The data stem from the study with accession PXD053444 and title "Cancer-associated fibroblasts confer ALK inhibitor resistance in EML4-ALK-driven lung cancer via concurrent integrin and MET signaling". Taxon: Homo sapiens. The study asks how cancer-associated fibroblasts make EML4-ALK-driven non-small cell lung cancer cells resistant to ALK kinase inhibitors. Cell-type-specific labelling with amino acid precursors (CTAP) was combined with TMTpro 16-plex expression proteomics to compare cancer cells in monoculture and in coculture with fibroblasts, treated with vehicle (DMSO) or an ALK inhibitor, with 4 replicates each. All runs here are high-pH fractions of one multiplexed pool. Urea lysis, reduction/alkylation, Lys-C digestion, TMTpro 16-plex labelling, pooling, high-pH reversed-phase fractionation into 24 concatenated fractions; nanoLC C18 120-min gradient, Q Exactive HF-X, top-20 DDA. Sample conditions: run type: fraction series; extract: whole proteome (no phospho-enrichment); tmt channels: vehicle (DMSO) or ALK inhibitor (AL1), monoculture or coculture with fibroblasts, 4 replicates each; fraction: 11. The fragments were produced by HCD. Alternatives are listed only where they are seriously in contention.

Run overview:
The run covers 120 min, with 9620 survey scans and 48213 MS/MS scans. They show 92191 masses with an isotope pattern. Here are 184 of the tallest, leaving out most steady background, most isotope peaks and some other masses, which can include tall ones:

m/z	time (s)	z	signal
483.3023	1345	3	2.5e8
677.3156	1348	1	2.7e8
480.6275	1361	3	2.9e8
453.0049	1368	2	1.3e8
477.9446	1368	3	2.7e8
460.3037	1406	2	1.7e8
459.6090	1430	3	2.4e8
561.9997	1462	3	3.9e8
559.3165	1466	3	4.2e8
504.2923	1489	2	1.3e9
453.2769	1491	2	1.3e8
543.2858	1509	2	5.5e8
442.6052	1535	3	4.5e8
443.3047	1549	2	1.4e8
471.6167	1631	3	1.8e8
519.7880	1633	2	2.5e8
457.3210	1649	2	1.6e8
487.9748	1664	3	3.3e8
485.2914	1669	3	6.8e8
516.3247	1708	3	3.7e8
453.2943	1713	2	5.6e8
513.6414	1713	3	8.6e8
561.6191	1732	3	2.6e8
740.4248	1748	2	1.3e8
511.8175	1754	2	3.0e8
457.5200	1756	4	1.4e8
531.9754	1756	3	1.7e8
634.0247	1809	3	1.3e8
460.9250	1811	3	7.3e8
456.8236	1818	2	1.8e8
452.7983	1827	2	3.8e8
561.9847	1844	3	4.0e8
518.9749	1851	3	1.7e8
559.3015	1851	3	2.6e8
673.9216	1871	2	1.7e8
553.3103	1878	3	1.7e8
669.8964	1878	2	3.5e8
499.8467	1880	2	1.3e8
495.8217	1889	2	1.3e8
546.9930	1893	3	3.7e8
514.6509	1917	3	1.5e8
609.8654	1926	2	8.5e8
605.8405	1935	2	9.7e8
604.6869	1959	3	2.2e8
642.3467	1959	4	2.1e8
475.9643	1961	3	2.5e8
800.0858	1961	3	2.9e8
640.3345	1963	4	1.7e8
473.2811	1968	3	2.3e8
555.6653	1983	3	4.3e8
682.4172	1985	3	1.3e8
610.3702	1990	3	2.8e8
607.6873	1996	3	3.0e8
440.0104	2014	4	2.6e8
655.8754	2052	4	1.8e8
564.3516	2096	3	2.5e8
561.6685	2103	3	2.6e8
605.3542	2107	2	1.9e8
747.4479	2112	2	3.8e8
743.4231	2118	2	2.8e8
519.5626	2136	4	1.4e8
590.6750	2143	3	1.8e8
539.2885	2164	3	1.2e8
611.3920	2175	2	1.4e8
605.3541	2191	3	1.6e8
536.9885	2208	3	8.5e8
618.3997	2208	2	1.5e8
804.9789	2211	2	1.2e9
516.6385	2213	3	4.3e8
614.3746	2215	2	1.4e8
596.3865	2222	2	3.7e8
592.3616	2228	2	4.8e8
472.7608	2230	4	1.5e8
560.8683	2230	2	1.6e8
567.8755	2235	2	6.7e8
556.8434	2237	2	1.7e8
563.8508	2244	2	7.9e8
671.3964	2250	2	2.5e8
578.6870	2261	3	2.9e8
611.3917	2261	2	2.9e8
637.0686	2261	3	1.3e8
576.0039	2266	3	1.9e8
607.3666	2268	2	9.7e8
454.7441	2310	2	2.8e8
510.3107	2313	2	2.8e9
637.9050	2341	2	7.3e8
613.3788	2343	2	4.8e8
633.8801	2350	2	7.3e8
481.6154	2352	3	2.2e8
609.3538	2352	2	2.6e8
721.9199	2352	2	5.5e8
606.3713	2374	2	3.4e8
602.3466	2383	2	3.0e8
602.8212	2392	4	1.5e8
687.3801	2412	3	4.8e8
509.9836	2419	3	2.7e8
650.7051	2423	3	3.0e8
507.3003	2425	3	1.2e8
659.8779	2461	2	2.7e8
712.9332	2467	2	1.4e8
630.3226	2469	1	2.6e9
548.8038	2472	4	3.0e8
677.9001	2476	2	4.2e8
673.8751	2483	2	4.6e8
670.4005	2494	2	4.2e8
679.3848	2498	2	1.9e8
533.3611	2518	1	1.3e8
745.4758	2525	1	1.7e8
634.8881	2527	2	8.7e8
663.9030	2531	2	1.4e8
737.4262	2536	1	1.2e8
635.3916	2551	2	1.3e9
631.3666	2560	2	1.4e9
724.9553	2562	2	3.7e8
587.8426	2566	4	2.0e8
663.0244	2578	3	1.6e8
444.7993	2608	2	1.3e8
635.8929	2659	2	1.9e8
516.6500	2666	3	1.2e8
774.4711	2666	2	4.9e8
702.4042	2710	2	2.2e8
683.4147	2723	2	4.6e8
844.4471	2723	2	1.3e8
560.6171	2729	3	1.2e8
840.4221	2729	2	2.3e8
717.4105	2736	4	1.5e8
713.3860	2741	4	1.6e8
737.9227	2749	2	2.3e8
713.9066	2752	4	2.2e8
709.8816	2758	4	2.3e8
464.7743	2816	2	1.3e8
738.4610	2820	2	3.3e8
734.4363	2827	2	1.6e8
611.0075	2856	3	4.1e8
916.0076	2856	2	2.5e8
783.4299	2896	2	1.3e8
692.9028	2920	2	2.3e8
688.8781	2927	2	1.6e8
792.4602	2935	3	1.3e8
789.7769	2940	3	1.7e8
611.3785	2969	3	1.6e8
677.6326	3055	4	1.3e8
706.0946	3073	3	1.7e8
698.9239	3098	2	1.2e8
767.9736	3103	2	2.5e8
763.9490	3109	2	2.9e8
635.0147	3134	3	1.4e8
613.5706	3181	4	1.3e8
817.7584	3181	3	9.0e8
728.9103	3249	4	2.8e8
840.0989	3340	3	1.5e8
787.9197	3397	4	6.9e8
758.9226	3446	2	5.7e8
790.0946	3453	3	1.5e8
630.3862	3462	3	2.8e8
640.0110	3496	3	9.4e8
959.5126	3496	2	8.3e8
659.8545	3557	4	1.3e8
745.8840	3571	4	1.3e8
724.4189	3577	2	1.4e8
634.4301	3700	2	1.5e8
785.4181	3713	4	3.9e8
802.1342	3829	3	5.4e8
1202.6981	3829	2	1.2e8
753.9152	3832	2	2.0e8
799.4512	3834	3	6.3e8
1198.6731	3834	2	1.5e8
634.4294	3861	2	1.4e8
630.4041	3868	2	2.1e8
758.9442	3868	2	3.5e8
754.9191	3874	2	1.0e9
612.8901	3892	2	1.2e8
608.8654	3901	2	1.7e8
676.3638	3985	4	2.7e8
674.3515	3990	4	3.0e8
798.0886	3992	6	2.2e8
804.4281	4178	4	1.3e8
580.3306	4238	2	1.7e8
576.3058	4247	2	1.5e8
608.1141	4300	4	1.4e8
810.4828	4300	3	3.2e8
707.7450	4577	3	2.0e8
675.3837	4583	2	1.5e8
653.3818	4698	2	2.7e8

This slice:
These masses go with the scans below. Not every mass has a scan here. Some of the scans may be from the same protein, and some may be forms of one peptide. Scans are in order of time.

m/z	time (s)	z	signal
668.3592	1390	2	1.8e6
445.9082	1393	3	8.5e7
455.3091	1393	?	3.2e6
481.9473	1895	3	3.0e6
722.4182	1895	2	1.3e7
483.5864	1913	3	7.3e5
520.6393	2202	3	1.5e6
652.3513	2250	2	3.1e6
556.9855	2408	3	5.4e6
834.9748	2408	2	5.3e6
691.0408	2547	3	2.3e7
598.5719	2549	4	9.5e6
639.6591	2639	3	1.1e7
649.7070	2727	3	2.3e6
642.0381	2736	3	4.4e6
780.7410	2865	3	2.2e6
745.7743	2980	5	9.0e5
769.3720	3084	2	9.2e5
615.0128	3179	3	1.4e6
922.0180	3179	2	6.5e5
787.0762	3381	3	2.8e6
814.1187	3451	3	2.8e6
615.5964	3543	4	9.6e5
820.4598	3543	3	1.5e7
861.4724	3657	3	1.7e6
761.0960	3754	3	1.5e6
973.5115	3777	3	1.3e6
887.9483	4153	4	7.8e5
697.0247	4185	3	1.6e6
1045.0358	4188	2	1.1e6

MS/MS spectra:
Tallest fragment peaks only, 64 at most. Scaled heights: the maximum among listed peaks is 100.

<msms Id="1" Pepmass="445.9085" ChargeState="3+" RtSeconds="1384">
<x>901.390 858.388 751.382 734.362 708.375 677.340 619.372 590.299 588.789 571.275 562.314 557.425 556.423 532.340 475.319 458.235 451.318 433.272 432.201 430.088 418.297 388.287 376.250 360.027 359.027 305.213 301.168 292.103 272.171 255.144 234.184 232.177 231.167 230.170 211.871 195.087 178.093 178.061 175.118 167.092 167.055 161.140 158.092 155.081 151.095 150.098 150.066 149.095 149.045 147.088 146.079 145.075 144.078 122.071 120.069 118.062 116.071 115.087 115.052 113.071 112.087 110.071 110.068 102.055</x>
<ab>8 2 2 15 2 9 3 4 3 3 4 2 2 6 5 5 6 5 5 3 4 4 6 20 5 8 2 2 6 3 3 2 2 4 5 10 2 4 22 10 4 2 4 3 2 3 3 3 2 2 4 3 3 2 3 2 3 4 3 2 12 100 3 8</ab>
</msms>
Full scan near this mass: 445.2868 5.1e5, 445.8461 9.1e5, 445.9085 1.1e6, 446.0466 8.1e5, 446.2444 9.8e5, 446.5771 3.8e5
Leading candidate: (+304.21)-IGGSERC(+57.02)PR
Conf.: 99%
Assignments: 102.055: E immonium, 112.087: R-NH3 immonium, 158.092: y1-NH3, 175.118: y1, 255.144: y2-NH3, 272.171: y2, 305.213: whole tag, 418.297: b1, 432.201: y3, 475.319: b2, 532.340: b3, 571.275: y4-NH3, 619.372: b4, 901.390: y8-NH3

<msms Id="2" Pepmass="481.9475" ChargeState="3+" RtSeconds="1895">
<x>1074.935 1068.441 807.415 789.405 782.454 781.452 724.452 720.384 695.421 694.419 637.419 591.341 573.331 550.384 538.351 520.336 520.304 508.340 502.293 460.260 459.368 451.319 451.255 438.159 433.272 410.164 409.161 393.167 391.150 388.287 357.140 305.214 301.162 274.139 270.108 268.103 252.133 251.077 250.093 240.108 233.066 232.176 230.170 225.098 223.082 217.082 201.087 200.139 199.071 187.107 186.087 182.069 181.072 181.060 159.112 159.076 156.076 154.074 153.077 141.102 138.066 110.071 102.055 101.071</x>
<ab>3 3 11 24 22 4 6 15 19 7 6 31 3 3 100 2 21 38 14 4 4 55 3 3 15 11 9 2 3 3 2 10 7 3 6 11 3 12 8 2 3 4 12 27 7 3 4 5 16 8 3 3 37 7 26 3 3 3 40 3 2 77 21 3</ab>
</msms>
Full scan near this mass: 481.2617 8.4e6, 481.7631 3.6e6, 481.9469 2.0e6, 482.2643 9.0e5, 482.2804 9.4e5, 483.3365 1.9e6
Leading candidate: (+304.21)-QSAESVSK(+304.21)
Conf.: 99%
Assignments: 101.071: Q immonium, 102.055: E immonium, 274.139: internal SVS, 305.214: whole tag, 433.272: b1, 451.319: y1, 502.293: b2-H2O, 520.304: b2, 520.336: y2-H2O, 538.351: y2, 573.331: b3-H2O, 591.341: b3, 637.419: y3, 720.384: b4, 724.452: y4, 789.405: b5-H2O, 807.415: b5

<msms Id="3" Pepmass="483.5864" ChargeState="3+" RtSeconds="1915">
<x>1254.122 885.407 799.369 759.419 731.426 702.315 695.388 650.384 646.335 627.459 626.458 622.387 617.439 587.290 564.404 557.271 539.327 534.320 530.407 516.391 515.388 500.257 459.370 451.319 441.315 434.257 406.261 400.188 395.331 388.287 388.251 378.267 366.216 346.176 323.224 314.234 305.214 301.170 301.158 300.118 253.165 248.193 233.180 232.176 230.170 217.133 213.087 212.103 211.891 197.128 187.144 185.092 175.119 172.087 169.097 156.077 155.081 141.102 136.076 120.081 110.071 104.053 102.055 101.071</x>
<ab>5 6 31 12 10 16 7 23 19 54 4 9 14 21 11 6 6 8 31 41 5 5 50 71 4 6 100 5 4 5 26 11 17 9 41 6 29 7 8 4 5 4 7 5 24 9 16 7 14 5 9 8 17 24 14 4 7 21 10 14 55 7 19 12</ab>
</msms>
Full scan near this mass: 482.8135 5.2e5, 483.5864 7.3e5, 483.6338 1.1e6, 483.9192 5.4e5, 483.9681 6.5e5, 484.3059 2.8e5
Leading candidate: (+304.21)-TPFPDSSTHR
Conf.: 99%
Assignments: 110.071: H immonium, 120.081: F immonium, 175.119: y1, 300.118: internal PDS, 305.214: whole tag, 378.267: a1, 400.188: y7++, 406.261: b1, 500.257: y4, 587.290: y5, 622.387: a3, 650.384: b3, 702.315: y6, 799.369: y7

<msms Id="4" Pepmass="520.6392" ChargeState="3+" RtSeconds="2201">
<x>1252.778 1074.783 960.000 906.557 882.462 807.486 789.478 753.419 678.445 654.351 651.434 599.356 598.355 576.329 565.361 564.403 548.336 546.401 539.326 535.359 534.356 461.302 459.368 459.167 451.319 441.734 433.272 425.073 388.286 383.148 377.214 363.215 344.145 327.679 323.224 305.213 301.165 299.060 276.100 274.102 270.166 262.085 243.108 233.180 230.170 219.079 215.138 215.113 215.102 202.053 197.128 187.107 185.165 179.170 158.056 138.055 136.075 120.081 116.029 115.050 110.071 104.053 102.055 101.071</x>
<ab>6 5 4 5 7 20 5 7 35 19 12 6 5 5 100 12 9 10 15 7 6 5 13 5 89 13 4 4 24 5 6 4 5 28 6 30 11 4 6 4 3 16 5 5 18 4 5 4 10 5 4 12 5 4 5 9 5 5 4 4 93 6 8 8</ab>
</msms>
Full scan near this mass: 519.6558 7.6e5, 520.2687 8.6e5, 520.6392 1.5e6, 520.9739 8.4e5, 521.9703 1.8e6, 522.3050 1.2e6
Leading candidate: (+304.21)-PHDVEINK(+304.21)
Conf.: 99%
Assignments: 102.055: E immonium, 110.071: H immonium, 187.107: internal DV-CO, 215.102: internal DV, 270.166: b2++, 305.213: whole tag, 327.679: b3++, 344.145: internal DVE, 377.214: b4++, 441.734: b5++, 451.319: y1, 539.326: b2, 548.336: y2-NH3, 565.361: y2, 654.351: b3, 678.445: y3, 753.419: b4, 789.478: y4-H2O, 807.486: y4, 882.462: b5, 906.557: y5

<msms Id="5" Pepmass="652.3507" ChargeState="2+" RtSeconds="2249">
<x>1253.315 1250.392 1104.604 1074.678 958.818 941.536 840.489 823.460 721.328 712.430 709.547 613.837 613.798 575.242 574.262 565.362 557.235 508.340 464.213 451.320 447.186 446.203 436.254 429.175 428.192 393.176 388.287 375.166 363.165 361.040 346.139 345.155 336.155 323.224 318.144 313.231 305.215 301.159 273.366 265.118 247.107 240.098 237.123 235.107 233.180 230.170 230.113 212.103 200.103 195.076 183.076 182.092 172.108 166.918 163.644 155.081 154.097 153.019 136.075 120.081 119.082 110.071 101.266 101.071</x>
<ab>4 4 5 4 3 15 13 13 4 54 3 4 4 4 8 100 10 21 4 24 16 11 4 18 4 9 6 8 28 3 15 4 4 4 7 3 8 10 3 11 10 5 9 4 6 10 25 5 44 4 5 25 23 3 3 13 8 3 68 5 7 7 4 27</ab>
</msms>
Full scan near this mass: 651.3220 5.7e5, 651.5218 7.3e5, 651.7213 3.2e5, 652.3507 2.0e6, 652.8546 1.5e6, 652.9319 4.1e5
Leading candidate: QAYTQFGGK(+304.21)
Conf.: 99%
Assignments: 101.071: a1, 120.081: F immonium, 136.075: Y immonium, 172.108: a2, 182.092: b2-H2O, 183.076: b2-NH3, 200.103: b2, 212.103: internal TQ-H2O, 230.113: internal TQ, 235.107: internal AY, 237.123: internal YT-CO, 247.107: internal YT-H2O, 265.118: internal YT, 305.215: whole tag, 318.144: internal AYT-H2O, 336.155: internal AYT, 345.155: b3-H2O, 346.139: b3-NH3, 363.165: b3, 375.166: internal YTQ-H2O, 393.176: internal YTQ, 446.203: b4-H2O, 447.186: b4-NH3, 451.320: y1, 464.213: b4, 508.340: y2, 565.362: y3, 574.262: b5-H2O, 575.242: b5-NH3, 712.430: y4, 721.328: b6-H2O, 823.460: y5-NH3, 840.489: y5, 941.536: y6, 1104.604: y7

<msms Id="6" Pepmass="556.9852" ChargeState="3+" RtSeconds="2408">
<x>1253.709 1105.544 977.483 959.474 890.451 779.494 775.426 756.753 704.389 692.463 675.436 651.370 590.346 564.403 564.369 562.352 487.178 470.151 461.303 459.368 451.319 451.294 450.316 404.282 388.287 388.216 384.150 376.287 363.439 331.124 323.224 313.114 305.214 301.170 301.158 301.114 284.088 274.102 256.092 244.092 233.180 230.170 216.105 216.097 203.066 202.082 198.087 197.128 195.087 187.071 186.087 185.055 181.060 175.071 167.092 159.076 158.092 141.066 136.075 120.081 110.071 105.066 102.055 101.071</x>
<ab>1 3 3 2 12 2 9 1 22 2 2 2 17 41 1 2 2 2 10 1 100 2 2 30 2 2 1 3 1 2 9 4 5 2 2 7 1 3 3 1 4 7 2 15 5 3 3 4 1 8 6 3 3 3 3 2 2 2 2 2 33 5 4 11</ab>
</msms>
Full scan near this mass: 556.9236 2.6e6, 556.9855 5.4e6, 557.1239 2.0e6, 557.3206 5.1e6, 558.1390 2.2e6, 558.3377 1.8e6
Leading candidate: (+304.21)-VGENADSQIK(+304.21)
Conf.: 99%
Assignments: 101.071: Q immonium, 102.055: E immonium, 158.092: internal NA-CO, 159.076: internal GE-CO, 175.071: internal DS-CO, 185.055: internal DS-H2O, 186.087: internal NA, 187.071: internal GE, 198.087: internal SQ-H2O, 203.066: internal DS, 216.097: internal SQ, 244.092: internal EN, 256.092: internal ADS-H2O, 274.102: internal ADS, 301.114: internal GEN, 305.214: whole tag, 313.114: internal DSQ-H2O, 331.124: internal DSQ, 376.287: a1, 404.282: b1, 451.319: y1, 461.303: b2, 562.352: a3, 564.403: y2, 590.346: b3, 675.436: y3-NH3, 692.463: y3, 704.389: b4, 775.426: b5, 779.494: y4, 890.451: b6, 959.474: b7-H2O, 977.483: b7, 1105.544: b8

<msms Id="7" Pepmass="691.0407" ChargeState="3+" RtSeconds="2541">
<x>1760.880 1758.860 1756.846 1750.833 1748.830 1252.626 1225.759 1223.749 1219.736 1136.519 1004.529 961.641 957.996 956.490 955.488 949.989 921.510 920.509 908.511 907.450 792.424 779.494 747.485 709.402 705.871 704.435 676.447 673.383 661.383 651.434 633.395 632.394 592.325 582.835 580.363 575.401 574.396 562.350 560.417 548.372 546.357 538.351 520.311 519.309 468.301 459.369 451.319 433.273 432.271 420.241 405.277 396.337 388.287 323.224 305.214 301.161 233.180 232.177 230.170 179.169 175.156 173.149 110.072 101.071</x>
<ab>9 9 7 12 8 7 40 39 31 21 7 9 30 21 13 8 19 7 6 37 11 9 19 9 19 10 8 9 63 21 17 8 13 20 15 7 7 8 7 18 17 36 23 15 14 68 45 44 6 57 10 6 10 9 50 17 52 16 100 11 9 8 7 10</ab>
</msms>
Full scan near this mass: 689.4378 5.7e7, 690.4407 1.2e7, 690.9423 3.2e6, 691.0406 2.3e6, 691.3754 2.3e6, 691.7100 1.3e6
Leading candidate: (+304.21)-QIDMDNDRQLSK(+304.21)
Conf.: 99%
Assignments: 101.071: Q immonium, 305.214: whole tag, 405.277: a1, 433.273: b1, 451.319: y1, 468.301: y5++, 538.351: y2, 546.357: b2, 582.835: y7++, 633.395: a3, 651.434: y3, 661.383: b3, 705.871: y9++, 779.494: y4, 792.424: b4, 907.450: b5, 1136.519: b7

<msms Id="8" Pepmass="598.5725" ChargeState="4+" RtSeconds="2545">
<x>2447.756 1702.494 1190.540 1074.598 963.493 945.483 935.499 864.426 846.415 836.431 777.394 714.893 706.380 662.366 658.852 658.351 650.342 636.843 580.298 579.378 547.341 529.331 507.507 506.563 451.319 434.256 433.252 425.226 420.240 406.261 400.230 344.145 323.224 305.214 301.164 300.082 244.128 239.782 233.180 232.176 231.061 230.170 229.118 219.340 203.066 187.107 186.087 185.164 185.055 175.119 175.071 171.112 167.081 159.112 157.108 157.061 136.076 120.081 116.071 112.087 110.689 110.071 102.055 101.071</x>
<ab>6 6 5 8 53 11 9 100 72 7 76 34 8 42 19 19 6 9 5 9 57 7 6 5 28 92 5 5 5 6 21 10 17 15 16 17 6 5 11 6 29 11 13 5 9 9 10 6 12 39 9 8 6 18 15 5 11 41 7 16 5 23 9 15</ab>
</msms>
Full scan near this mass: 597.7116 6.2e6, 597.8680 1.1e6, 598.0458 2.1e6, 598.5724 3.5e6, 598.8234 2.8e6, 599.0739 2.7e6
Leading candidate: (+304.21)-EIDDSVLGQTGPYRRPQR
Conf.: 99%
Assignments: 101.071: Q immonium, 102.055: E immonium, 112.087: R-NH3 immonium, 136.076: Y immonium, 157.108: y1-H2O, 159.112: internal SV-CO, 171.112: internal LG, 175.071: internal DS-CO, 175.119: y1, 185.055: internal DS-H2O, 186.087: internal GQ, 187.107: internal SV, 203.066: internal DS, 229.118: internal ID, 231.061: internal DD, 305.214: whole tag, 344.145: internal IDD, 400.230: y3, 406.261: a1, 434.256: b1, 529.331: b2-H2O, 547.341: b2, 658.351: y11++, 658.852: y11++ M+1, 662.366: b3, 706.380: y12-NH3++, 714.893: y12++, 777.394: b4, 836.431: a5, 846.415: b5-H2O, 864.426: b5, 935.499: a6, 945.483: b6-H2O, 963.493: b6

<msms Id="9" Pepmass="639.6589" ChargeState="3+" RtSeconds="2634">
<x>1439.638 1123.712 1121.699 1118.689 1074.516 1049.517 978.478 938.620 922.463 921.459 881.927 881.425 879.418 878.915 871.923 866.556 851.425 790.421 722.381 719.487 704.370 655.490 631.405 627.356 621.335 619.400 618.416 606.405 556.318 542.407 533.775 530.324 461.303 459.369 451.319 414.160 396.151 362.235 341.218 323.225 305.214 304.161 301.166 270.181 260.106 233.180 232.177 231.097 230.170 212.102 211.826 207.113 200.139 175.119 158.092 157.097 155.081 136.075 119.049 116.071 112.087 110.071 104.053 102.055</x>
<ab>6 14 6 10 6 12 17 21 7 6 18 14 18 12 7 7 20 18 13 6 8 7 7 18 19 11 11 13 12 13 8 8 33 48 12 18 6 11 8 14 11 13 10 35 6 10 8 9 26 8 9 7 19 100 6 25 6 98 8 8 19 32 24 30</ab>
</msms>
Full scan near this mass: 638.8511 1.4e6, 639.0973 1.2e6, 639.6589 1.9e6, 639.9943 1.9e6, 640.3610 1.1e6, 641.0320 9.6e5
Leading candidate: (+304.21)-GVC(+57.02)TEAGMYALRER
Conf.: 99%
Assignments: 102.055: E immonium, 104.053: M immonium, 112.087: R-NH3 immonium, 136.075: Y immonium, 158.092: y1-NH3, 175.119: y1, 231.097: internal TE, 260.106: internal VC(+57.02), 304.161: y2, 305.214: whole tag, 362.235: b1, 461.303: b2, 533.775: y9++, 556.318: y4-NH3, 621.335: b3, 627.356: y5-NH3, 704.370: b4-H2O, 722.381: b4, 790.421: y6-NH3, 851.425: b5, 871.923: b13++, 921.459: y7-NH3, 922.463: b6, 978.478: y8-NH3, 1049.517: y9-NH3, 1439.638: y12-NH3

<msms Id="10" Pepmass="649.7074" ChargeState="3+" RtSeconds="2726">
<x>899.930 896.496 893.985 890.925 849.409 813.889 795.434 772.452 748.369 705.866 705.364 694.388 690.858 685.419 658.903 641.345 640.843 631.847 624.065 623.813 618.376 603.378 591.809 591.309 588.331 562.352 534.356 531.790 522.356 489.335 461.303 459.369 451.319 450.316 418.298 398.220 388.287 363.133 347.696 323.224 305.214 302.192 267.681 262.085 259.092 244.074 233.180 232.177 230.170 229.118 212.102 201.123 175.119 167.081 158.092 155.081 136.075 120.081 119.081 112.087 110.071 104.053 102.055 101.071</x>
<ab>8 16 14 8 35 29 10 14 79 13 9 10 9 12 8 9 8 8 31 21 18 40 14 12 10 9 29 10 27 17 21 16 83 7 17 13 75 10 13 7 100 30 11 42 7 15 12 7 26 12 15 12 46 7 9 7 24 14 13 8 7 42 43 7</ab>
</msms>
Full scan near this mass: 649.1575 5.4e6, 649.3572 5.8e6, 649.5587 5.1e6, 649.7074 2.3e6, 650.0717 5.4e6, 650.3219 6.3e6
Leading candidate: (+304.21)-ERTEIELSYAK(+304.21)
Conf.: 90%
Assignments: 102.055: E immonium, 112.087: R-NH3 immonium, 136.075: Y immonium, 305.214: whole tag, 451.319: y1, 522.356: y2, 531.790: b6++, 588.331: b7++, 631.847: b8++, 685.419: y3, 772.452: y4

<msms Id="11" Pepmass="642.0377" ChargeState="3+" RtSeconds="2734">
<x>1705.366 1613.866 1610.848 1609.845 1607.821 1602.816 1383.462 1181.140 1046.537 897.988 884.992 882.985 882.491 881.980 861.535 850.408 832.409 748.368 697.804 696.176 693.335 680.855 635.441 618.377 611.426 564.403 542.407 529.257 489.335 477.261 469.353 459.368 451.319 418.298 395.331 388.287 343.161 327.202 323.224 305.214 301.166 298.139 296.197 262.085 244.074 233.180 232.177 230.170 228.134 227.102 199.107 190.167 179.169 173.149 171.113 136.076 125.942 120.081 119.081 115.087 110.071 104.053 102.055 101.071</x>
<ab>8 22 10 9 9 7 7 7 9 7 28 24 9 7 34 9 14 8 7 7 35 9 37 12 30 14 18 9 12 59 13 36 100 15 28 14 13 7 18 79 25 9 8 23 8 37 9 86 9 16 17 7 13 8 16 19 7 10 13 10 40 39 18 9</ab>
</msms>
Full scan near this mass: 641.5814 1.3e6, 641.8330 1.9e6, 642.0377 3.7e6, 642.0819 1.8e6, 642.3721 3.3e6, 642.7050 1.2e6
Leading candidate: (+304.21)-GDTDRLTPEALK(+304.21)
Conf.: 99%
Assignments: 102.055: E immonium, 298.139: internal PEA, 305.214: whole tag, 451.319: y1, 477.261: b2, 564.403: y2, 635.441: y3, 680.855: b10++, 693.335: b4, 832.409: b5-NH3, 861.535: y5, 1046.537: b7-NH3

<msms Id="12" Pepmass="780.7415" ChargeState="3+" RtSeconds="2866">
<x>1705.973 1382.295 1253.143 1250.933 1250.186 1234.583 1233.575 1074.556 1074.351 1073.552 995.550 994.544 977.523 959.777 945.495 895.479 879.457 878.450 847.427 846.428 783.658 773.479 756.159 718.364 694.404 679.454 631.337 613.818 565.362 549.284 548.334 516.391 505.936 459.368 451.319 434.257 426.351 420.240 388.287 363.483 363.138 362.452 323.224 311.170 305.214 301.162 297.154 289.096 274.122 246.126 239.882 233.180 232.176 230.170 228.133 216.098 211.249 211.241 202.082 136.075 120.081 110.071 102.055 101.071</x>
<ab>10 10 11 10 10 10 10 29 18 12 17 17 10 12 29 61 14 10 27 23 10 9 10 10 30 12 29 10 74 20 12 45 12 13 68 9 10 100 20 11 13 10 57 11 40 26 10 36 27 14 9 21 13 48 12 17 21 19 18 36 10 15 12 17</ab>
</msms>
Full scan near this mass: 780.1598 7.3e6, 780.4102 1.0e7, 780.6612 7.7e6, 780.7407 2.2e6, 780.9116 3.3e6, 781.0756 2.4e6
Leading candidate: (+304.21)-DPNSQVGAC(+57.02)IVNSENK(+304.21)
Conf.: 99%
Assignments: 101.071: Q immonium, 102.055: E immonium, 228.133: internal VGA, 289.096: internal GAC(+57.02), 305.214: whole tag, 420.240: b1, 451.319: y1, 548.334: y2-NH3, 565.362: y2, 631.337: b3, 694.404: y3, 718.364: b4, 846.428: b5, 878.450: y5-NH3, 895.479: y5, 945.495: b6, 977.523: y6-NH3, 994.544: y6, 995.550: y6 M+1, 1073.552: b8, 1233.575: b9, 1234.583: b9 M+1

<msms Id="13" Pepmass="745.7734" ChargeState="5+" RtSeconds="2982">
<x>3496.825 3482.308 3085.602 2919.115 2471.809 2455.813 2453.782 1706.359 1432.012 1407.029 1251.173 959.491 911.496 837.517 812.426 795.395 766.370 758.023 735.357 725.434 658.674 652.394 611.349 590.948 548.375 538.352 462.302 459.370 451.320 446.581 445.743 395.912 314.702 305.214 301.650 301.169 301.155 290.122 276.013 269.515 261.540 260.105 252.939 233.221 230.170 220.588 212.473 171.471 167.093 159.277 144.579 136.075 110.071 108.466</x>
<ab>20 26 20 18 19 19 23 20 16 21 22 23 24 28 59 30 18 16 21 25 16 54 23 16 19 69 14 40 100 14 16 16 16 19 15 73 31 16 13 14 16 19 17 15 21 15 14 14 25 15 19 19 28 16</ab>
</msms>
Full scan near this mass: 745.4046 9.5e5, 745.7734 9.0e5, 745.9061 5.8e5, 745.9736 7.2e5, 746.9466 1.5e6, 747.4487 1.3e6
Leading candidate: (+304.21)-DSNNLC(+57.02)LHFNPRFNAHGDANTIVC(+57.02)NSK(+304.21) isolated at M+1
Conf.: 55%
Assignments: 110.071: H immonium, 305.214: whole tag, 451.320: y1, 538.352: y2, 652.394: y3, 735.357: b4, 795.395: y4-NH3, 812.426: y4, 911.496: y5

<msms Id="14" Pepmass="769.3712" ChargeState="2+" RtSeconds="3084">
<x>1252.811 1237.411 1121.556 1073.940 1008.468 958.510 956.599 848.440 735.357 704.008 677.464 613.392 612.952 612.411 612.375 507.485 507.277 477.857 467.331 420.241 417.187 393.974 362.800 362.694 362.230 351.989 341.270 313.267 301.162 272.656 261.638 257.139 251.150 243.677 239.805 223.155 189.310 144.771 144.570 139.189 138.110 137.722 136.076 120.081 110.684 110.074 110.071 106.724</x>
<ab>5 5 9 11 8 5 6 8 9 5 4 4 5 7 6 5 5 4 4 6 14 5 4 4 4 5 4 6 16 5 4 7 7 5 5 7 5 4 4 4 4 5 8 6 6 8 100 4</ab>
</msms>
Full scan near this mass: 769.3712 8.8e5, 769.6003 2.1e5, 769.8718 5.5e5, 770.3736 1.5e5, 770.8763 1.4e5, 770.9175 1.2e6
Leading candidate: (+304.21)-DSNNLC(+57.02)LHFN
Conf.: 99%
Assignments: 110.071: H immonium, 120.081: F immonium, 223.155: internal LH-CO, 251.150: internal LH, 417.187: y3, 420.241: b1, 507.277: b2, 735.357: b4, 848.440: b5, 1008.468: b6, 1121.556: b7

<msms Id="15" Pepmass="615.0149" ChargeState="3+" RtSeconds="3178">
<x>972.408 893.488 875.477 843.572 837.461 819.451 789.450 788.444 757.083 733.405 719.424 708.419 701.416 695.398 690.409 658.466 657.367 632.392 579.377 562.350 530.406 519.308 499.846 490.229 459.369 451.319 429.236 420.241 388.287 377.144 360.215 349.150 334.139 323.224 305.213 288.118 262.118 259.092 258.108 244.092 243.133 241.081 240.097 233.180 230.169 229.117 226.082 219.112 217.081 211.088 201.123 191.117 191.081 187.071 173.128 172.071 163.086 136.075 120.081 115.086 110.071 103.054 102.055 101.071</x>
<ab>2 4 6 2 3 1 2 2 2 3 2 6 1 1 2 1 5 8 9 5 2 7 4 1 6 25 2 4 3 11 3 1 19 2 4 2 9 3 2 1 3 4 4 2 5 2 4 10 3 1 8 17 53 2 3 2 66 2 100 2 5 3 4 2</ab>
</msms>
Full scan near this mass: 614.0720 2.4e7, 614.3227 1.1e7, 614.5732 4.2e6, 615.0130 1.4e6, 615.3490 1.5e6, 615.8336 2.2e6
Leading candidate: (+304.21)-DVLSSSLEEQK(+304.21)
Conf.: 99%
Assignments: 101.071: Q immonium, 102.055: E immonium, 305.213: whole tag, 420.241: b1, 451.319: y1, 519.308: b2, 562.350: y2-NH3, 579.377: y2, 632.392: b3, 690.409: y3-H2O, 701.416: b4-H2O, 708.419: y3, 719.424: b4, 788.444: b5-H2O, 819.451: y4-H2O, 837.461: y4, 875.477: b6-H2O, 893.488: b6

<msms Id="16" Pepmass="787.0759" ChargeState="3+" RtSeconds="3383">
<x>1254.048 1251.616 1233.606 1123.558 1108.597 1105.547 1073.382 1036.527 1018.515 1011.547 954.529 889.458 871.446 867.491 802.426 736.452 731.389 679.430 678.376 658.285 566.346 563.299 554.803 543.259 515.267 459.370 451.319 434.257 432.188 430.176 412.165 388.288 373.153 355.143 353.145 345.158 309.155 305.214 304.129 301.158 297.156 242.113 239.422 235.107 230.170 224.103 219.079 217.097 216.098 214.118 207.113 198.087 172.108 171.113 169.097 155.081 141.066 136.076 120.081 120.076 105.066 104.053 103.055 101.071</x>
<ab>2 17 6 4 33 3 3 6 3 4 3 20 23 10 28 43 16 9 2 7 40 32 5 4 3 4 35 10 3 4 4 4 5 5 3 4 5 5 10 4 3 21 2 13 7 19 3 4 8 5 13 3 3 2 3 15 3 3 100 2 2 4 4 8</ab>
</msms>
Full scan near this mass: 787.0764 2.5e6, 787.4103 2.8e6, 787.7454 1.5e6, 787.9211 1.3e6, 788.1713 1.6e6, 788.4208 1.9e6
Leading candidate: (+304.21)-EEPAASFSQPGSMGLDK(+304.21)
Conf.: 99%
Assignments: 101.071: Q immonium, 104.053: M immonium, 120.081: F immonium, 155.081: internal PG, 169.097: internal PA, 171.113: internal GL, 198.087: internal SQ-H2O, 207.113: internal SF-CO, 216.098: internal SQ, 217.097: internal SF-H2O, 219.079: internal SM, 224.103: internal PGS-H2O, 235.107: internal SF, 242.113: internal PGS, 305.214: whole tag, 373.153: internal PGSM, 430.176: internal PGSMG, 434.257: b1, 451.319: y1, 543.259: internal PGSMGL, 554.803: y8++, 563.299: b2, 566.346: y2, 679.430: y3, 731.389: b4, 736.452: y4, 802.426: b5, 867.491: y5, 871.446: b6-H2O, 889.458: b6, 954.529: y6, 1011.547: y7, 1018.515: b7-H2O, 1036.527: b7, 1105.547: b8-H2O, 1108.597: y8, 1123.558: b8, 1233.606: b9-H2O, 1251.616: b9

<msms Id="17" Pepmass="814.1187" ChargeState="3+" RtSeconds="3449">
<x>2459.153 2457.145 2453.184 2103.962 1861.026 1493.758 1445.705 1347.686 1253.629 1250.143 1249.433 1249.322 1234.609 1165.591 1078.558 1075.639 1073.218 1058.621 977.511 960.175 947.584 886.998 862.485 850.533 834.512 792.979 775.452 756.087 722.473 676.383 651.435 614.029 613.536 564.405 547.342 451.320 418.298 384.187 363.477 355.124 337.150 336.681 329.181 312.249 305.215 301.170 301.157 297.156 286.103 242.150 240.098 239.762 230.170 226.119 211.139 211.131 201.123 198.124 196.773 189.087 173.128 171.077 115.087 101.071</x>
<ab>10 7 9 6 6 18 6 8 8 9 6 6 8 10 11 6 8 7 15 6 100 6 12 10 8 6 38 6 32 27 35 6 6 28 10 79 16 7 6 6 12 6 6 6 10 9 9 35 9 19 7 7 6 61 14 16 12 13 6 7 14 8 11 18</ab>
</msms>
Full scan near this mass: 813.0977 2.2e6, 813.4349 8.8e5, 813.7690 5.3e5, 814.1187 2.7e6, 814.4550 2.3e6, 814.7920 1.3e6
Leading candidate: (+304.21)-IEEVSDTSSLQPQASLK(+304.21)
Conf.: 99%
Assignments: 101.071: Q immonium, 171.077: internal TS-H2O, 173.128: internal SL-CO, 189.087: internal TS, 198.124: internal QP-CO, 201.123: internal SL, 226.119: internal QP, 242.150: internal LQ, 297.156: internal PQA, 305.215: whole tag, 329.181: internal SLQ, 384.187: internal PQAS, 418.298: b1, 451.320: y1, 547.342: b2, 564.405: y2, 651.435: y3, 676.383: b3, 722.473: y4, 775.452: b4, 850.533: y5, 862.485: b5, 947.584: y6, 977.511: b6, 1058.621: y7-NH3, 1075.639: y7, 1078.558: b7, 1165.591: b8, 1234.609: b9-H2O, 1347.686: b10-H2O, 1493.758: b11

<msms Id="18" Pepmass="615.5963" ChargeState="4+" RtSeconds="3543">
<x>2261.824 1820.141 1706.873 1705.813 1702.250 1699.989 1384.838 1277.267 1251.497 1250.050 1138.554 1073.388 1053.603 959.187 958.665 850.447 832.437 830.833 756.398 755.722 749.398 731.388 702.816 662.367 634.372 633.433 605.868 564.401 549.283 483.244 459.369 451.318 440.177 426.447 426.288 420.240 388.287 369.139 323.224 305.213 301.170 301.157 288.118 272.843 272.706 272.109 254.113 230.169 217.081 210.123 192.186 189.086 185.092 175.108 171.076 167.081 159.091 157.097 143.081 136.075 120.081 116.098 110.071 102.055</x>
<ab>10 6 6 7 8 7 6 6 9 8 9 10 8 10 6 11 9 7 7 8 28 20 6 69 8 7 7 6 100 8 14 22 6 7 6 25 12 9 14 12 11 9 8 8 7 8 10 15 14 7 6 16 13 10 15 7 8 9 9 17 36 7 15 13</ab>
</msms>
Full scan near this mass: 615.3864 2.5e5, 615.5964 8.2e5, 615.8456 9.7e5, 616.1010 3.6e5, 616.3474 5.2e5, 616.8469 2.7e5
Leading candidate: (+304.21)-DEISTTDAIFVQRDLK(+304.21)
Conf.: 90%
Assignments: 102.055: E immonium, 120.081: F immonium, 171.076: internal ST-H2O, 189.086: internal ST, 217.081: internal TD, 288.118: internal TDA, 305.213: whole tag, 420.240: b1, 451.318: y1, 549.283: b2, 564.401: y2, 634.372: a3, 662.367: b3, 731.388: b4-H2O, 749.398: b4, 832.437: b5-H2O, 850.447: b5

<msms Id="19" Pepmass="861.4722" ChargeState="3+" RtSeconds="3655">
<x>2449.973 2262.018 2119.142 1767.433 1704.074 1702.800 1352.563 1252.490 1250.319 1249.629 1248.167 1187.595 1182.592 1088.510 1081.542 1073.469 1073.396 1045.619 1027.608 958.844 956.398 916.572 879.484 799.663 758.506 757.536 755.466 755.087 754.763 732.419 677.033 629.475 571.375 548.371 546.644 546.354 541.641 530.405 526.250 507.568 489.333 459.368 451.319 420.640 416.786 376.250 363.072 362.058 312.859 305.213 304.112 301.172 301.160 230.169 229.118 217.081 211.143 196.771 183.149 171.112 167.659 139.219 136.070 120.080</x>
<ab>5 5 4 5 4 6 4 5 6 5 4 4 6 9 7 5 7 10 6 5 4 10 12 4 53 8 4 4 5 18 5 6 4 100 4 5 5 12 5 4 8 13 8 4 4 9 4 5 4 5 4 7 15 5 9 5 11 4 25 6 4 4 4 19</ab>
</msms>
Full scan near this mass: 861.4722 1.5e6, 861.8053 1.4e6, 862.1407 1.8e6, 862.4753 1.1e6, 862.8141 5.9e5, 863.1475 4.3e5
Leading candidate: (+304.21)-AIGGEFSDTNAAVEGTPLPK(+304.21)
Conf.: 99%
Assignments: 120.080: F immonium, 171.112: internal IG, 183.149: internal PL-CO, 211.143: internal PL, 217.081: internal DT, 229.118: internal VE, 304.112: internal SDT, 305.213: whole tag, 376.250: b1, 451.319: y1, 489.333: b2, 546.354: b3, 548.371: y2, 732.419: b5, 758.506: y4, 879.484: b6, 916.572: y6, 1027.608: y7-H2O, 1045.619: y7, 1081.542: b8, 1182.592: b9

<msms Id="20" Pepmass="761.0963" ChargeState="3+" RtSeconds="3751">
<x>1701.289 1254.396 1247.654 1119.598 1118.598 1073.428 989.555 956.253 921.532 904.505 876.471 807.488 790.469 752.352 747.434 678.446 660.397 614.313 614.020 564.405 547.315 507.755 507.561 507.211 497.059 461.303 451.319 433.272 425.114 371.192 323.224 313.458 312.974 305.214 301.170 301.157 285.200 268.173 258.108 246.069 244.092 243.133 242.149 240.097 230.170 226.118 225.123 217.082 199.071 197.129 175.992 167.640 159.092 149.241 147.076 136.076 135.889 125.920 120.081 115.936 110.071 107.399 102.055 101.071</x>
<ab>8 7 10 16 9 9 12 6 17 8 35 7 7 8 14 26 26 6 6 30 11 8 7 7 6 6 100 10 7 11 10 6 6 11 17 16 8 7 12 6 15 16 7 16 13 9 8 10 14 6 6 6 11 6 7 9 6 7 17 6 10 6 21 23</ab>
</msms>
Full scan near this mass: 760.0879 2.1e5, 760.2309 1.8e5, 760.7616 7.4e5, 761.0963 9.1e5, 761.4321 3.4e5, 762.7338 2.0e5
Leading candidate: (+304.21)-QNLSELEQLNENLK(+304.21) isolated at M+1
Conf.: 99%
Assignments: 101.071: Q immonium, 102.055: E immonium, 305.214: whole tag, 371.192: internal LEQ, 433.272: b1, 451.319: y1, 547.315: b2, 564.405: y2, 660.397: b3, 678.446: y3, 747.434: b4, 790.469: y4-NH3, 807.488: y4, 876.471: b5, 904.505: y5-NH3, 921.532: y5, 989.555: b6, 1118.598: b7, 1119.598: b7 M+1

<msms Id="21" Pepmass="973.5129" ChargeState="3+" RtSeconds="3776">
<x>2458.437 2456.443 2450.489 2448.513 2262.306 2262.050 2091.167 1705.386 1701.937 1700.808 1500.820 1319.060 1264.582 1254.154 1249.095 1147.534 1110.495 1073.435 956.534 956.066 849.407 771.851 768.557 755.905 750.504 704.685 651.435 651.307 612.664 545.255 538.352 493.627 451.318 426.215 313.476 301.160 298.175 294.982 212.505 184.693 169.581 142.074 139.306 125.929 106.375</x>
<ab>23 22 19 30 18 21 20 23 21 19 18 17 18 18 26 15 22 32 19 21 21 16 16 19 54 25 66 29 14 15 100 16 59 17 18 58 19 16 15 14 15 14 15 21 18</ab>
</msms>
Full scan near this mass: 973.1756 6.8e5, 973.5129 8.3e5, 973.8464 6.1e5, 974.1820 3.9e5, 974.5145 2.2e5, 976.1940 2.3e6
Leading candidate: (+304.21)-ADC(+57.02)PTMEAQTTLTTNDIVISK(+304.21) isolated at M+1
Conf.: 90%
Assignments: 451.318: y1, 538.352: y2, 651.307: b3, 651.435: y3, 750.504: y4, 849.407: b5

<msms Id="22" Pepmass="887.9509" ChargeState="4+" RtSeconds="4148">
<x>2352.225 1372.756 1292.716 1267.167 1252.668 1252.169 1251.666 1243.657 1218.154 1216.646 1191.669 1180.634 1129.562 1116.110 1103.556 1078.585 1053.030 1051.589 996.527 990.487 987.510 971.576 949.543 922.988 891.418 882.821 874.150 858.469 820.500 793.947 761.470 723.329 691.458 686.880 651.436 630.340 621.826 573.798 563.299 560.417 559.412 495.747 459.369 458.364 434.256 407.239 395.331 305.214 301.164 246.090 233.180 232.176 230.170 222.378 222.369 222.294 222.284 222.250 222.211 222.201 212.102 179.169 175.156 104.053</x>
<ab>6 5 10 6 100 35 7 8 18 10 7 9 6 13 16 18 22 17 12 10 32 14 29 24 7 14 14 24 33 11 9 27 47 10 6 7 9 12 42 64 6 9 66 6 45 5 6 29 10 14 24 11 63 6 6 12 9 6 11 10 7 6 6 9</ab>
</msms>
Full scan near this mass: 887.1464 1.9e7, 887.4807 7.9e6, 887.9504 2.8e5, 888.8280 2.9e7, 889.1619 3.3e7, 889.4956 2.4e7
Leading candidate: (+304.21)-EYM(+15.99)QC(+57.02)VTAVDGEWLAELGPMFYSVK(+304.21) isolated at M+1
Conf.: 15%
Could also be: (+304.21)-EEDPGHALEETPPSSGAAGSTTSTGK(+304.21)NRR isolated at M+1 [15%]
Different peptides fit this precursor.
Assignments (best match): 104.053: M immonium, 305.214: whole tag, 434.256: b1, 922.988: y13++, 987.510: y14++, 1078.585: y6

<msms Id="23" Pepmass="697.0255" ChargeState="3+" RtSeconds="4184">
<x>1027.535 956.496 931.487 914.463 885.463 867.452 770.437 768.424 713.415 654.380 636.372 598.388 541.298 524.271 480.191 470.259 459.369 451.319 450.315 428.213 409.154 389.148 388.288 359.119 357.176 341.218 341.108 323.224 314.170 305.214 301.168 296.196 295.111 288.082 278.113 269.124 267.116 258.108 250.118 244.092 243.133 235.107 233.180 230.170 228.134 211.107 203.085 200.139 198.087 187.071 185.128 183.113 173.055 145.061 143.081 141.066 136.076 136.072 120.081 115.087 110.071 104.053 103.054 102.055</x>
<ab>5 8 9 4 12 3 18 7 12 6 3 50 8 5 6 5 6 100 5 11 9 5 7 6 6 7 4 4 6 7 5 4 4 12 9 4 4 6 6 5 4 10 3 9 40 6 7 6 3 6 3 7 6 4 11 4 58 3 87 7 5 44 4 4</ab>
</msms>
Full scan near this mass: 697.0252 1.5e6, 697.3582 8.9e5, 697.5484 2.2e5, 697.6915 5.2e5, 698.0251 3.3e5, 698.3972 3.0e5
Leading candidate: LNLEAINYMAADGDFK(+304.21)
Conf.: 99%
Assignments: 102.055: E immonium, 104.053: M immonium, 115.087: internal AA-CO, 120.081: F immonium, 136.076: Y immonium, 143.081: internal AA, 145.061: internal DG-CO, 173.055: internal DG, 185.128: internal AI, 187.071: internal AD, 200.139: a2, 203.085: internal MA, 211.107: b2-NH3, 228.134: b2, 243.133: internal LE, 244.092: internal ADG, 250.118: internal NY-CO, 258.108: internal AAD, 267.116: internal YM-CO, 278.113: internal NY, 288.082: internal DGD, 295.111: internal YM, 305.214: whole tag, 314.170: internal LEA, 341.218: b3, 357.176: internal NLE, 359.119: internal ADGD, 389.148: internal MAAD, 409.154: internal NYM, 428.213: internal NLEA, 451.319: y1, 470.259: b4, 480.191: internal NYMA, 524.271: b5-NH3, 541.298: b5, 598.388: y2, 636.372: b6-H2O, 654.380: b6, 713.415: y3, 768.424: b7, 770.437: y4, 867.452: y5-H2O, 885.463: y5, 914.463: b8-NH3, 931.487: b8, 956.496: y6, 1027.535: y7

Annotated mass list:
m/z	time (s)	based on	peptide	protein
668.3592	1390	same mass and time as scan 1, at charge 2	(+304.21)-IGGSERC(+57.02)PR	CSRP1
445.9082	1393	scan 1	(+304.21)-IGGSERC(+57.02)PR	CSRP1
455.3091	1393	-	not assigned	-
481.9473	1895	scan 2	(+304.21)-QSAESVSK(+304.21)	TIMM44
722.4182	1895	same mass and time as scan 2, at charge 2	(+304.21)-QSAESVSK(+304.21)	TIMM44
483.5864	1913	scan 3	(+304.21)-TPFPDSSTHR	SERPINE1
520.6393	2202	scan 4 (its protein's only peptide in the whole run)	(+304.21)-PHDVEINK(+304.21)	VAPB (rests on one peptide)
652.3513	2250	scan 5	QAYTQFGGK(+304.21)	PSMA4
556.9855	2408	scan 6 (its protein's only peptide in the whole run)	(+304.21)-VGENADSQIK(+304.21)	H1-0 (rests on one peptide)
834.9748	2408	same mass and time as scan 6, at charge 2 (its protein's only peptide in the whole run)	(+304.21)-VGENADSQIK(+304.21)	H1-0 (rests on one peptide)
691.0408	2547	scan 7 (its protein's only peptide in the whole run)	(+304.21)-QIDMDNDRQLSK(+304.21)	FKBP7 (rests on one peptide)
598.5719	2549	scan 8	(+304.21)-EIDDSVLGQTGPYRRPQR	TIMM44
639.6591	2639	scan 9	(+304.21)-GVC(+57.02)TEAGMYALRER	PSMC5
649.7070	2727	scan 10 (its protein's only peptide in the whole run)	(+304.21)-ERTEIELSYAK(+304.21)	FNBP1 (rests on one peptide)
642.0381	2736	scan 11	(+304.21)-GDTDRLTPEALK(+304.21)	ARPIN
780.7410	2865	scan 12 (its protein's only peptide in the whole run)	(+304.21)-DPNSQVGAC(+57.02)IVNSENK(+304.21)	DCTD (rests on one peptide)
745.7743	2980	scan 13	(+304.21)-DSNNLC(+57.02)LHFNPRFNAHGDANTIVC(+57.02)NSK(+304.21) isolated at M+1 (uncertain)	LGALS1, if the peptide is right
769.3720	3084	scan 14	(+304.21)-DSNNLC(+57.02)LHFN	LGALS1
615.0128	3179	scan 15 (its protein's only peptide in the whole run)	(+304.21)-DVLSSSLEEQK(+304.21)	TRIP11 (rests on one peptide)
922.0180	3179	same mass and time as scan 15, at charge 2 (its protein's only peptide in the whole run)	(+304.21)-DVLSSSLEEQK(+304.21)	TRIP11 (rests on one peptide)
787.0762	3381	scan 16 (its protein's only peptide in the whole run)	(+304.21)-EEPAASFSQPGSMGLDK(+304.21)	MCFD2 (rests on one peptide)
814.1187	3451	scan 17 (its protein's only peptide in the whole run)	(+304.21)-IEEVSDTSSLQPQASLK(+304.21)	RPAP3 (rests on one peptide)
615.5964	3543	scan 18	(+304.21)-DEISTTDAIFVQRDLK(+304.21)	SERPINE1
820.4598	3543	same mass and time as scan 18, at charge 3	(+304.21)-DEISTTDAIFVQRDLK(+304.21)	SERPINE1
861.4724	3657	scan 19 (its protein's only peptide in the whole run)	(+304.21)-AIGGEFSDTNAAVEGTPLPK(+304.21)	TACC1 (rests on one peptide)
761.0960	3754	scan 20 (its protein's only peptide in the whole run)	(+304.21)-QNLSELEQLNENLK(+304.21) isolated at M+1	TRIP11 (rests on one peptide)
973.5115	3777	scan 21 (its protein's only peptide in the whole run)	(+304.21)-ADC(+57.02)PTMEAQTTLTTNDIVISK(+304.21) isolated at M+1	IK (rests on one peptide)
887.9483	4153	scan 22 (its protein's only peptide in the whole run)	(+304.21)-EYM(+15.99)QC(+57.02)VTAVDGEWLAELGPMFYSVK(+304.21) isolated at M+1 (only a guess)	DHX38, if the peptide is right (rests on one peptide)
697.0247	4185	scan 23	LNLEAINYMAADGDFK(+304.21)	LGALS1
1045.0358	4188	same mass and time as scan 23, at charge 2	LNLEAINYMAADGDFK(+304.21)	LGALS1

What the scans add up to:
- Scans 2 and 8: 2 peptides of Mitochondrial import inner membrane translocase subunit TIM44 (TIMM44, O43615). These scans cover residues 158-165 and 189-206 of its 452 residues.
- Scans 3 and 18: 2 peptides of Plasminogen activator inhibitor 1 (SERPINE1, P05121). These scans cover residues 112-127 and 200-209 of its 402 residues.
- Scans 14 and 23: 2 peptides of Galectin-1 (LGALS1, P09382). These scans cover residues 38-47 and 113-128 of its 135 residues. Scan 13 may belong here too.
- Scans 15 and 20: 2 peptides of Thyroid receptor-interacting protein 11 (TRIP11, Q15643). These scans cover residues 656-669 and 794-804 of its 1979 residues.